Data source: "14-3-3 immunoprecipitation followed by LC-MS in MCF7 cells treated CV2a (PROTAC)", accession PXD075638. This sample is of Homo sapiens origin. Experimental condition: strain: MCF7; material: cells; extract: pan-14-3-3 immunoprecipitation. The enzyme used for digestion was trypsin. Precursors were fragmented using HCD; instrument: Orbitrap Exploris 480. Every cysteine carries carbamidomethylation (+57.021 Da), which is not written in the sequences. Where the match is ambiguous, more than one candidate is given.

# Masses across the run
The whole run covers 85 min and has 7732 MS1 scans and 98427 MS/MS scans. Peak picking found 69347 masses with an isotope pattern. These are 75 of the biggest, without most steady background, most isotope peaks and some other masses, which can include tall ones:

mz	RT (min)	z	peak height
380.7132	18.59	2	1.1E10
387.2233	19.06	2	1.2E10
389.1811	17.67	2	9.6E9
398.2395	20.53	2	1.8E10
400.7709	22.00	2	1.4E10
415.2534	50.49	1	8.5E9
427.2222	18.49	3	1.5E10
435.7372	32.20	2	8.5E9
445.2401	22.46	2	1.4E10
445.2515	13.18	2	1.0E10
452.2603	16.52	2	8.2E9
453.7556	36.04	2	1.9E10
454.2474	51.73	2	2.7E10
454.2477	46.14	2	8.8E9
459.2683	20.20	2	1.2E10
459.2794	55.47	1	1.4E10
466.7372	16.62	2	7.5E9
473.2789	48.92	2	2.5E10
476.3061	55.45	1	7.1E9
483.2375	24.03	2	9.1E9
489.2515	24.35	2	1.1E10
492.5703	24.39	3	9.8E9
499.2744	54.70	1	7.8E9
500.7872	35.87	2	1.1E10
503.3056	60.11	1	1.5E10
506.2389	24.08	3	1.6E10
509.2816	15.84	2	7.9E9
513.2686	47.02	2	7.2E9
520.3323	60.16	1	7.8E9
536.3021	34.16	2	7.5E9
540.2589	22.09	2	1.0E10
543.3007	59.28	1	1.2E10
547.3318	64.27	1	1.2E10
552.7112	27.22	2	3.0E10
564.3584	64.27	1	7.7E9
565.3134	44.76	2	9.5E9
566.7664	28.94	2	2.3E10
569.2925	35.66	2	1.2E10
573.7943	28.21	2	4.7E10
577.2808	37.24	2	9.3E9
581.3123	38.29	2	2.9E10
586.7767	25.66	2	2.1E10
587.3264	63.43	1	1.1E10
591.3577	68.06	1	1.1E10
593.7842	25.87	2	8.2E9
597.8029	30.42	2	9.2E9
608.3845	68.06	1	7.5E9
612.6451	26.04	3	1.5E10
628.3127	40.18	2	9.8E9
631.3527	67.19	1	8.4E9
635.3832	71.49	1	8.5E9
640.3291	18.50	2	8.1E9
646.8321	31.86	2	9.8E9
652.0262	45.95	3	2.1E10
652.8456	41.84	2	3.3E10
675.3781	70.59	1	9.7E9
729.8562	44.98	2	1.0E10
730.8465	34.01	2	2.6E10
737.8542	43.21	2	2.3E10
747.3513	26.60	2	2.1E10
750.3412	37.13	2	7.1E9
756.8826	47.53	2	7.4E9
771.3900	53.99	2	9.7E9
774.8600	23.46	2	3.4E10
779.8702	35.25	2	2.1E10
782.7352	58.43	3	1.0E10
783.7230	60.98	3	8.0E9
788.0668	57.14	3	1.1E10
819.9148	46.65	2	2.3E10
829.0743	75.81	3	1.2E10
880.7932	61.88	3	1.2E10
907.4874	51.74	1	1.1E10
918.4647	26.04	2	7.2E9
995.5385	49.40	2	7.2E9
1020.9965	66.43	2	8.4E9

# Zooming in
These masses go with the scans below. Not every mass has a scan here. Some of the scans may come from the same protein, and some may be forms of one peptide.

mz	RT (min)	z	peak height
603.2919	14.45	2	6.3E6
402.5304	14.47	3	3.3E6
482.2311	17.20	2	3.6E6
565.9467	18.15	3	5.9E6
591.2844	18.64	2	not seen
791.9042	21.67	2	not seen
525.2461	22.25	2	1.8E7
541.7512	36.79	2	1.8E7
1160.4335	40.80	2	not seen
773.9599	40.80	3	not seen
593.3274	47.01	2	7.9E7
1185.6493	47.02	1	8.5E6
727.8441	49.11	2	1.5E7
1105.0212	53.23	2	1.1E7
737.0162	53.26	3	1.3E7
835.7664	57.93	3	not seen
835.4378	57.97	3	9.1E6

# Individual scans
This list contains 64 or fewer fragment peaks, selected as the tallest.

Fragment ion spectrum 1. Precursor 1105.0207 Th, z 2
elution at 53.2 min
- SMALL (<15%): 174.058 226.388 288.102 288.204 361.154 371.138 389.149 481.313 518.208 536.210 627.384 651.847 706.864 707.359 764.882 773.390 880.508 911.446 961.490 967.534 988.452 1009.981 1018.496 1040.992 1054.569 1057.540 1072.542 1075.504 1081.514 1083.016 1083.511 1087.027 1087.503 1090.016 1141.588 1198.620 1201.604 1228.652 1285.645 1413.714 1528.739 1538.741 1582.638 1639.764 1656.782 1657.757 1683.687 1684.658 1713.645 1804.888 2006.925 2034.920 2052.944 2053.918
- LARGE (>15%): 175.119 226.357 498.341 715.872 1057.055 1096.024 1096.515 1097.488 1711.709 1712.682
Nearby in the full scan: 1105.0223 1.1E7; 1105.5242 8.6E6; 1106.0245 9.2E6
Labelled peaks: 175.119: y1; 288.204: y2; 498.341: y4; 627.384: y5; 651.847: y12++; 715.872: y13++; 773.390: y14++; 1018.496: y18++; 174.058: b1; 288.102: b2; 389.149: b3; 536.210: b4; 1582.638: b14; 1711.709: b15; 2034.920: b18; 481.313: y4-NH3; 880.508: y7-NH3; 967.534: y8-NH3; 1054.569: y9-NH3; 1141.588: y10-NH3; 1198.620: y11-NH3; 1285.645: y12-NH3; 1413.714: y13-NH3; 706.864: y13-H2O++; 707.359: y13-NH3++; 1528.739: y14-NH3; 764.882: y14-NH3++; 1656.782: y15-NH3; 1009.981: y18-NH3++; 371.138: b3-H2O; 518.208: b4-H2O; 361.154: a3; 2006.925: a18; 1096.024: prec-H2O++; 1096.515: prec-NH3++
Peptide matches:
- (ac)-MNTFQDQSGSSSNREPLLR, 0.99
Source protein: Nuclear receptor coactivator 4 (NCOA4, Q13772)

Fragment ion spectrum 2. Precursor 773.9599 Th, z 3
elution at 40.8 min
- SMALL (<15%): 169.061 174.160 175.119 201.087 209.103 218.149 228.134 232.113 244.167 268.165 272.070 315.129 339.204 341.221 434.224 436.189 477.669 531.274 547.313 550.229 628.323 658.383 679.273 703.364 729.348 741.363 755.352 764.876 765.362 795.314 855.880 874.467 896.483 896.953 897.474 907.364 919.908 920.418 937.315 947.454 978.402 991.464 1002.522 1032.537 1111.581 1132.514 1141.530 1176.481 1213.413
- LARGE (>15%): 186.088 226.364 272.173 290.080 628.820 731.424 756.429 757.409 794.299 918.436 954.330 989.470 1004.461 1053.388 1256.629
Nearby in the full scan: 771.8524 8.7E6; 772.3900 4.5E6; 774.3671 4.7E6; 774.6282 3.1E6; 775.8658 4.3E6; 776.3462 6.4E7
Labelled peaks: 436.189: y3; 550.229: y4; 679.273: y5; 794.299: y6; 954.330: y7; 477.669: y7++; 1053.388: y8; 1213.413: y9; 186.088: b2; 315.129: b3; 907.364: b8; 978.402: b9; 937.315: y7-NH3; 169.061: b2-NH3
Peptide matches:
- ANEPCTSFAECVCDENCEK, 0.99
Source protein: Nuclear receptor coactivator 4 (NCOA4, Q13772)

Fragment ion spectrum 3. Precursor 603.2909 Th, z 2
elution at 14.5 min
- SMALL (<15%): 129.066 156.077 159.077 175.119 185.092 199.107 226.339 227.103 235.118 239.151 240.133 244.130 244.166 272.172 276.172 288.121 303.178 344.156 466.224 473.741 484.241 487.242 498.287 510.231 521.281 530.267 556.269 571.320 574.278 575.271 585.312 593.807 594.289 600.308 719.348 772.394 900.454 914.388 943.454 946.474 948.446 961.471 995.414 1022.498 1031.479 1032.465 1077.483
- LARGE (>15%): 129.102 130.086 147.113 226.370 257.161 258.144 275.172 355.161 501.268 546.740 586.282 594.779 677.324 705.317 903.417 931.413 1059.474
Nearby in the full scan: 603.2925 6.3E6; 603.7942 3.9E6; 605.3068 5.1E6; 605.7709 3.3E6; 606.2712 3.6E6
Labelled peaks: 147.113: y1; 275.172: y2; 501.268: y4; 487.242: b4; 574.278: b5; 705.317: b6; 931.413: b8; 1059.474: b9; 129.102: y1-H2O; 130.086: y1-NH3; 257.161: y2-H2O; 258.144: y2-NH3; 484.241: y4-NH3; 556.269: b5-H2O; 344.156: b6-H2O++; 914.388: b8-NH3; 677.324: a6; 903.417: a8; 1031.479: a9; 594.289: prec-H2O++; 594.779: prec-NH3++; 199.107: internal-PE-CO; 227.103: internal-PE; 355.161: internal-PEQ
Peptide matches:
- RGCISMPEQK, 0.99
Source protein: Nuclear receptor coactivator 4 (NCOA4, Q13772)

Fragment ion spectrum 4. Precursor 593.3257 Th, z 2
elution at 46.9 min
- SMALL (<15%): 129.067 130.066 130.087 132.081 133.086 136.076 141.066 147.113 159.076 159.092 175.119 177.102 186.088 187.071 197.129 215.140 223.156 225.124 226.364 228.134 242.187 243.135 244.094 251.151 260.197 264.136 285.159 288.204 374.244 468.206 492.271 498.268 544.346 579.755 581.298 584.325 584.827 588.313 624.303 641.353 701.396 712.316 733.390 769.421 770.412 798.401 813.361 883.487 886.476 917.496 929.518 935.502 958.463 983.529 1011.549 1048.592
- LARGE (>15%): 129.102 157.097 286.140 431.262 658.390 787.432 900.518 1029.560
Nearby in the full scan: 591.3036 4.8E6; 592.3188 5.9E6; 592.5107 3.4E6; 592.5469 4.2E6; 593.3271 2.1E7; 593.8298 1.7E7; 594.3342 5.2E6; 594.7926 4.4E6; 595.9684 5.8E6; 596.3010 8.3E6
Labelled peaks: 147.113: y1; 260.197: y2; 374.244: y3; 431.262: y4; 544.346: y5; 658.390: y6; 787.432: y7; 900.518: y8; 1029.560: y9; 157.097: b2; 286.140: b3; 130.087: y1-NH3; 242.187: y2-H2O; 769.421: y7-H2O; 770.412: y7-NH3; 883.487: y8-NH3; 1011.549: y9-H2O; 624.303: b6-H2O; 129.102: a2; 584.325: prec-H2O++; 215.140: internal-EI-CO; 225.124: internal-EI-H2O; 228.134: internal-NL; 243.135: internal-EI; 244.094: internal-EN
Peptide matches:
- GVEIENLGNLK, 0.99
Source protein: Nuclear receptor coactivator 4 (NCOA4, Q13772)

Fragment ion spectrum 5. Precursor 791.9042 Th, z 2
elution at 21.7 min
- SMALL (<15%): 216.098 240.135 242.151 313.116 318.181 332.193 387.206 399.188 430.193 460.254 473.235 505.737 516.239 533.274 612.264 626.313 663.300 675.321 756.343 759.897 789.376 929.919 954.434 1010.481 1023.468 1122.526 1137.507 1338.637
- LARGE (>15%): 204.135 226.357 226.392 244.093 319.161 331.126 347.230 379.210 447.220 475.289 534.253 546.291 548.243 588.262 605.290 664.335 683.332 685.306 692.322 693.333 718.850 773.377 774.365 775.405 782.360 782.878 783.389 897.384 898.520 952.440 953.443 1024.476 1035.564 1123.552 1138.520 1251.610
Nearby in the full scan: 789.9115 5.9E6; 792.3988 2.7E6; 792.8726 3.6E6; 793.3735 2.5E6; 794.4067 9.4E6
Labelled peaks: 332.193: y3; 460.254: y4; 1035.564: y9; 548.243: b4; 685.306: b5; 782.360: b6; 897.384: b7; 1010.481: b8; 505.737: b8++; 1123.552: b9; 1251.610: b10; 626.313: b10++; 683.332: b11++; 718.850: b12++; 783.389: prec-NH3++
Peptide matches:
- FREDHPDLIQNAK, 0.99
Source protein: Nucleolar transcription factor 1 (UBTF, P17480)

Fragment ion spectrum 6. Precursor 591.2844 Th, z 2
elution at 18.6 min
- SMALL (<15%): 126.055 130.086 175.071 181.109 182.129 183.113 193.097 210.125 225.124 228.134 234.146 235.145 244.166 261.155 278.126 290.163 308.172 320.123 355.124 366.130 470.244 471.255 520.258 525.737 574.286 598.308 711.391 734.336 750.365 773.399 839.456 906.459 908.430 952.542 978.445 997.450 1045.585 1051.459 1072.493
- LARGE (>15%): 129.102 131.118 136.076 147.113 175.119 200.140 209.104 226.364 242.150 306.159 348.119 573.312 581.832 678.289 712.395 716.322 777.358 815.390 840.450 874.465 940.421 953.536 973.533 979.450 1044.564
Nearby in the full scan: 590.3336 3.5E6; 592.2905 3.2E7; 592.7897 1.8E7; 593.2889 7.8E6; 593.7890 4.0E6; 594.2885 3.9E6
Labelled peaks: 147.113: y1; 261.155: y2; 678.289: y5; 777.358: y6; 940.421: y7; 242.150: b2; 129.102: y1-H2O; 130.086: y1-NH3; 1051.459: y8-NH3; 525.737: y8-H2O++; 225.124: b2-NH3; 136.076: Y immonium
Peptide matches:
- IQYVCEQNK, 0.99
Source protein: Guanine nucleotide-binding protein subunit alpha-14 (GNA14, O95837)

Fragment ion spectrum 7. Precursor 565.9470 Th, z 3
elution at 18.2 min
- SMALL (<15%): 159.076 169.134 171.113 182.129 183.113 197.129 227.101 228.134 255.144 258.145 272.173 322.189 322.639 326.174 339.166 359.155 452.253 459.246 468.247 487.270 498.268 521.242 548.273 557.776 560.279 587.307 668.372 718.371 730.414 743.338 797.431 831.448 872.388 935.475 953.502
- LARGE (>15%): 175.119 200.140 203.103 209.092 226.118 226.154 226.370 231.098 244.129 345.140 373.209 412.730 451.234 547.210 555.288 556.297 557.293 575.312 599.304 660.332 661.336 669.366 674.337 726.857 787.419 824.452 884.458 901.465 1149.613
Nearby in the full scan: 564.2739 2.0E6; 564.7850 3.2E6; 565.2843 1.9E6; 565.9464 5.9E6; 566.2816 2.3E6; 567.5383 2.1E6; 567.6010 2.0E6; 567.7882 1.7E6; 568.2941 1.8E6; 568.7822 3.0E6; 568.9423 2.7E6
Labelled peaks: 373.209: y3; 599.304: y5; 824.452: y7; 412.730: y7++; 953.502: y8; 1149.613: y10; 575.312: y10++; 726.857: y13++; 244.129: b2; 359.155: b3; 322.639: b6++; 743.338: b7; 872.388: b8; 258.145: y2-H2O; 935.475: y8-H2O; 468.247: y8-H2O++; 660.332: y12-H2O++; 226.118: b2-H2O; 227.101: b2-NH3; 560.279: prec-NH3+++; 326.174: internal-PVE; 452.253: internal-EPKP
Peptide matches:
- DKN(deam)GMPVEPKPEPEK, 0.98
Source protein: Nuclear receptor coactivator 4 (NCOA4, Q13772)

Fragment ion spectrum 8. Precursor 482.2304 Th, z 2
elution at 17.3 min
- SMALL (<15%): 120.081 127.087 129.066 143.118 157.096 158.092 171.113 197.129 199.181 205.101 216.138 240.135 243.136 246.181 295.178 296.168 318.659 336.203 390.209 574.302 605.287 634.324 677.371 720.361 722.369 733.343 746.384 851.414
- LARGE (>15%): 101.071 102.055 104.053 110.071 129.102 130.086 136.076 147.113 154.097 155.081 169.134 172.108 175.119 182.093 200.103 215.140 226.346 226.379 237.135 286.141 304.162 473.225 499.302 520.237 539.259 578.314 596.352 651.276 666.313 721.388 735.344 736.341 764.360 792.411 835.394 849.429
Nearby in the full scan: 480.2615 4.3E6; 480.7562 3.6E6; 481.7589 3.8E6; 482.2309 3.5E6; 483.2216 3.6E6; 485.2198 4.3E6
Labelled peaks: 175.119: y1; 304.162: y2; 520.237: y4; 651.276: y5; 764.360: y6; 835.394: y7; 200.103: b2; 158.092: y1-NH3; 182.093: b2-H2O; 295.178: b3-H2O; 101.071: a1; 172.108: a2; 473.225: prec-H2O++; 102.055: E immonium; 104.053: M immonium
Peptide matches:
- QALMSEER, 0.99
Source protein: Rho guanine nucleotide exchange factor 28 (ARHGEF28, Q8N1W1)

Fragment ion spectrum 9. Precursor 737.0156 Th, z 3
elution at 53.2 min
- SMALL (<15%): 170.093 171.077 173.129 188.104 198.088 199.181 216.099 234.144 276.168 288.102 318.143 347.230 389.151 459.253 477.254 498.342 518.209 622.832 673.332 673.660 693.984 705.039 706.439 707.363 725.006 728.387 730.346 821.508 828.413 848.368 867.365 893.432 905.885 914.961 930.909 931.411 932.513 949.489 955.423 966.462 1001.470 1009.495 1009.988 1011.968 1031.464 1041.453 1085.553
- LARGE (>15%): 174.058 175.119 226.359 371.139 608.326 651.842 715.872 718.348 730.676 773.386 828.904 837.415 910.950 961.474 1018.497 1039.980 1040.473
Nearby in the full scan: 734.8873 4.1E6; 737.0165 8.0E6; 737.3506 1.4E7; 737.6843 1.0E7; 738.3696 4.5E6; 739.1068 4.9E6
The same neutral mass as scan 1, in a different charge state and at about the same time. Shared peaks include that scan's b2, b3, y1, y4, y12++, y13++, y14++ and y18++.
Labelled peaks: 175.119: y1; 498.342: y4; 608.326: y11++; 651.842: y12++; 715.872: y13++; 773.386: y14++; 837.415: y15++; 910.950: y16++; 961.474: y17++; 1018.497: y18++; 174.058: b1; 288.102: b2; 389.151: b3; 707.363: y13-NH3++; 828.413: y15-H2O++; 828.904: y15-NH3++; 1009.495: y18-H2O++; 1009.988: y18-NH3++; 371.139: b3-H2O; 518.209: b4-H2O; 188.104: internal-NT-CO; 198.088: internal-NT-H2O; 216.099: internal-NT
Peptide matches:
- (ac)-MNTFQDQSGSSSNREPLLR, 0.99
Source protein: Nuclear receptor coactivator 4 (NCOA4, Q13772)

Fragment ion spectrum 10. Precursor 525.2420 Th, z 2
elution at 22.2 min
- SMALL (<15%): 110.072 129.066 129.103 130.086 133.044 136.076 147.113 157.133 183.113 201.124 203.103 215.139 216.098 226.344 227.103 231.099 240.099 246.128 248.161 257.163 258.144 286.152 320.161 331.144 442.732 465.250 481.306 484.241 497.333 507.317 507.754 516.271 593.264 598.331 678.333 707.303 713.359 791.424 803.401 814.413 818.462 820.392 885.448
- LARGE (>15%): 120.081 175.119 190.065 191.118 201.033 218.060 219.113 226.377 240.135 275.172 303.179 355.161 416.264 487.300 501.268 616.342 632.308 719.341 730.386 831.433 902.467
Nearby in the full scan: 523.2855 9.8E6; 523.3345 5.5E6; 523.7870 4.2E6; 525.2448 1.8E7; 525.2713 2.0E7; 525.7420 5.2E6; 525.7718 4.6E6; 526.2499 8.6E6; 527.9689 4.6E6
Against scan 3, this peptide measures about 156.10 Da lighter. The peaks in common include that scan's y1, y2 and y4. Moved by the same mass: that scan's b4 to 331.144 (b3 here).
Labelled peaks: 147.113: y1; 275.172: y2; 501.268: y4; 632.308: y5; 719.341: y6; 218.060: b2; 331.144: b3; 129.103: y1-H2O; 130.086: y1-NH3; 257.163: y2-H2O; 258.144: y2-NH3; 484.241: y4-NH3; 814.413: y7-H2O; 190.065: a2; 355.161: internal-PEQ; 133.044: C(cam) immonium
Peptide matches:
- GCISMPEQK, 0.99
Source protein: Nuclear receptor coactivator 4 (NCOA4, Q13772)
Probable second peptide in the scan: FATNEAIQR, charge 2, m/z 525.27; its peaks: 175.119: y1; 219.113: b2; 303.179: y2; 320.161: b3; 416.264: y3; 487.300: y4; 616.342: y5; 730.386: y6; 831.433: y7; 902.467: y8

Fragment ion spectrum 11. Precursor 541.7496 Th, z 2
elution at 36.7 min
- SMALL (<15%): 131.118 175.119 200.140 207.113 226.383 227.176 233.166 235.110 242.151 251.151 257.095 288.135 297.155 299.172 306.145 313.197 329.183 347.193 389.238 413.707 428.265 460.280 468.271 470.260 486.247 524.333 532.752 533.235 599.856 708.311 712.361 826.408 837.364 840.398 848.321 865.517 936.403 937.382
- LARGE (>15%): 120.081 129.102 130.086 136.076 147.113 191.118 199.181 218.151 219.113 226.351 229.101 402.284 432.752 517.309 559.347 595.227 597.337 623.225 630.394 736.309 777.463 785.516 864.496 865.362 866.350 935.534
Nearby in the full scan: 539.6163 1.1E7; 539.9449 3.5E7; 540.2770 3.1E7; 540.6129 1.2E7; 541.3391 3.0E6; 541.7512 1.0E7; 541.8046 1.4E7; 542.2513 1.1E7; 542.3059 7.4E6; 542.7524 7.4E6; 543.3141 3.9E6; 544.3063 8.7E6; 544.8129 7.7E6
Labelled peaks: no ion series assigned
Peptide matches: no reliable match

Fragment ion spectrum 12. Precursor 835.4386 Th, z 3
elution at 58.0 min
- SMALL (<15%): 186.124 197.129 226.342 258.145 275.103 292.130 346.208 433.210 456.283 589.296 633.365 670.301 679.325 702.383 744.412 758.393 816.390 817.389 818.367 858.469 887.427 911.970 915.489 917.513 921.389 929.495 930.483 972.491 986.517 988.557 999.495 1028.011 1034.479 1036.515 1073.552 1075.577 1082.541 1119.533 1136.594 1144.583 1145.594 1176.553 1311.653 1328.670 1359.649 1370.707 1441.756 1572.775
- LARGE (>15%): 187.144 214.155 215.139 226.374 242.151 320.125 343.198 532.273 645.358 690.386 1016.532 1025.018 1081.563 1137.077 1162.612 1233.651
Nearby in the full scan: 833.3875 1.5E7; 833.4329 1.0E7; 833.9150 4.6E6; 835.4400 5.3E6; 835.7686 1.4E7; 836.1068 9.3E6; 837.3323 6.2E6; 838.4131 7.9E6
Labelled peaks: 633.365: y5; 690.386: y6; 917.513: y8; 988.557: y9; 1075.577: y10; 1162.612: y11; 1233.651: y12; 1370.707: y13; 1441.756: y14; 1572.775: y15; 911.970: y17++; 1025.018: y19++; 1081.563: y20++; 1145.594: y21++; 215.139: b2; 343.198: b3; 456.283: b4; 258.145: y2-H2O; 1144.583: y11-H2O; 1136.594: y21-H2O++; 1137.077: y21-NH3++; 197.129: b2-H2O; 915.489: b8-NH3; 187.144: a2; 214.155: internal-IQ-CO; 242.151: internal-IQ; 679.325: internal-PEHLMA
Peptide matches:
- TIQIPEHLMAHASSANIGPFLEK, 0.99
Source protein: Nuclear receptor coactivator 4 (NCOA4, Q13772)

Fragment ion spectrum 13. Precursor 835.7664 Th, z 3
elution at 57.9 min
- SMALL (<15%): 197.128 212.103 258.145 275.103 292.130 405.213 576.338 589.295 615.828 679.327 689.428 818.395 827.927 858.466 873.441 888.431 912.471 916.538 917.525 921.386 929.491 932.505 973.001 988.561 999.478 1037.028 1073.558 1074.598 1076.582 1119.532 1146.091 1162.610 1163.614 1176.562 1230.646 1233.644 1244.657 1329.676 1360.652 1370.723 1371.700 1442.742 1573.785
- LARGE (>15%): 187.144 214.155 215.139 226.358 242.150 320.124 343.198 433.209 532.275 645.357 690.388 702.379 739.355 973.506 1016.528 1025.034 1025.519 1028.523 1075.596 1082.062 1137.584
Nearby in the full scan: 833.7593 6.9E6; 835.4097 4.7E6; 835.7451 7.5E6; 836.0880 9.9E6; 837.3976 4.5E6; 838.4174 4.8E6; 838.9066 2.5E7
Labelled peaks: no ion series assigned
Peptide matches: no peptide assigned

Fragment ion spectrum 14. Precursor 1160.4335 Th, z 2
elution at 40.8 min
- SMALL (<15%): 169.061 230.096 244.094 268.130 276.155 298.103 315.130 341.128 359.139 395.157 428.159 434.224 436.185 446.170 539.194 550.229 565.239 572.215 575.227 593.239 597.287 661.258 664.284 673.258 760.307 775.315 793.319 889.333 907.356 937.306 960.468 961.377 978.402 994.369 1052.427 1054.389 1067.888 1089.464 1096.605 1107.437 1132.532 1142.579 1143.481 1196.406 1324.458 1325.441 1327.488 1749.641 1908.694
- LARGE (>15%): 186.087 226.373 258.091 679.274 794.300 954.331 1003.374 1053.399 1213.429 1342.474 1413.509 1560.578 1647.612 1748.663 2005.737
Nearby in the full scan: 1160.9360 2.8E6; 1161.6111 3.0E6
Same neutral mass as scan 2, in a different charge state and at about the same time. The peaks in common include scan 2's b9, y3, y4, y5, y6, y7, y8 and y9.
Labelled peaks: 276.155: y2; 436.185: y3; 550.229: y4; 679.274: y5; 794.300: y6; 954.331: y7; 1053.399: y8; 1213.429: y9; 1342.474: y10; 1413.509: y11; 1560.578: y12; 1647.612: y13; 1748.663: y14; 1908.694: y15; 2005.737: y16; 1003.374: y16++; 1067.888: y17++; 186.087: b2; 315.130: b3; 572.215: b5; 673.258: b6; 907.356: b8; 978.402: b9; 1107.437: b10; 661.258: y5-H2O; 937.306: y7-NH3; 1196.406: y9-NH3; 1324.458: y10-H2O; 1325.441: y10-NH3; 994.369: y16-H2O++; 169.061: b2-NH3; 298.103: b3-NH3; 395.157: b4-NH3; 961.377: b9-NH3; 230.096: internal-PC-CO; 244.094: internal-NE; 258.091: internal-PC; 341.128: internal-PCT-H2O; 359.139: internal-PCT; 446.170: internal-PCTS; 593.239: internal-PCTSF
Peptide matches:
- ANEPCTSFAECVCDENCEK, 0.99
Source protein: Nuclear receptor coactivator 4 (NCOA4, Q13772)

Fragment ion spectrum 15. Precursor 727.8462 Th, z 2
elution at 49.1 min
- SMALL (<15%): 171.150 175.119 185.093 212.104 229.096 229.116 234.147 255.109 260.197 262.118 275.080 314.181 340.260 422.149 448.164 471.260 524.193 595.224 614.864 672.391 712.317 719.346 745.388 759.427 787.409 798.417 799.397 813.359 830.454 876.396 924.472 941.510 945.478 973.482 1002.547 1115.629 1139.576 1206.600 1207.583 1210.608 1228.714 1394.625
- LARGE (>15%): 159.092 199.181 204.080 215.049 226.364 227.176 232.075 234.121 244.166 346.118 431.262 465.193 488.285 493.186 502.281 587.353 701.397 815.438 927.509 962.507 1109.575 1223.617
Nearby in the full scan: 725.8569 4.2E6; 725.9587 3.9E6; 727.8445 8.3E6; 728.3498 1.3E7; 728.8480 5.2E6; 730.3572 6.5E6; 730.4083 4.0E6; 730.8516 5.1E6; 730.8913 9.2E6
Labelled peaks: 260.197: y2; 431.262: y4; 488.285: y5; 587.353: y6; 701.397: y7; 815.438: y8; 962.507: y9; 1109.575: y10; 1223.617: y11; 232.075: b2; 346.118: b3; 493.186: b4; 471.260: y5-NH3; 798.417: y8-NH3; 945.478: y9-NH3; 1206.600: y11-NH3; 204.080: a2; 465.193: a4; 229.096: internal-NN; 262.118: internal-NF; 275.080: internal-CN; 422.149: internal-CNF
Peptide matches:
- ACNFFNNVGGNLK, 0.99
Source protein: Nuclear receptor coactivator 4 (NCOA4, Q13772)
Probable second peptide in the scan: LDAGGNPASGLPMVR, charge 2, m/z 727.88; its peaks: 175.119: y1; 502.281: y4; 672.391: y6; 830.454: y8; 927.509: y9

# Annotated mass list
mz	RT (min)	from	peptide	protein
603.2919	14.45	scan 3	RGCISMPEQK	NCOA4
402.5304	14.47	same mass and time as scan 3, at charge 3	RGCISMPEQK	NCOA4
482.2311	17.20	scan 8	QALMSEER	ARHGEF28
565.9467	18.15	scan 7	DKN(deam)GMPVEPKPEPEK	NCOA4
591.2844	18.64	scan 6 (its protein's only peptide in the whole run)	IQYVCEQNK	GNA14 (rests on one peptide)
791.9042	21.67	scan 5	FREDHPDLIQNAK	UBTF
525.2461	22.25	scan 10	GCISMPEQK	NCOA4
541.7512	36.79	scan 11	unlabelled	-
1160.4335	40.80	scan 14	ANEPCTSFAECVCDENCEK	NCOA4
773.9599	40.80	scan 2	ANEPCTSFAECVCDENCEK	NCOA4
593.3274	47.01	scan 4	GVEIENLGNLK	NCOA4
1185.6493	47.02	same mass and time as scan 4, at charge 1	GVEIENLGNLK	NCOA4
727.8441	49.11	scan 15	ACNFFNNVGGNLK	NCOA4
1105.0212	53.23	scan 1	(ac)-MNTFQDQSGSSSNREPLLR	NCOA4
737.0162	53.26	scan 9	(ac)-MNTFQDQSGSSSNREPLLR	NCOA4
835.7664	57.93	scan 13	unlabelled	-
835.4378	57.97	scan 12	TIQIPEHLMAHASSANIGPFLEK	NCOA4

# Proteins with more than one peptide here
- Scans 1, 2, 3, 4, 7, 9, 10, 12, 14 and 15: 8 peptides of Nuclear receptor coactivator 4 (NCOA4, Q13772). These scans cover residues 1-19, 159-191, 243-255, 357-367, 406-424 and 438-452 of its 614 residues.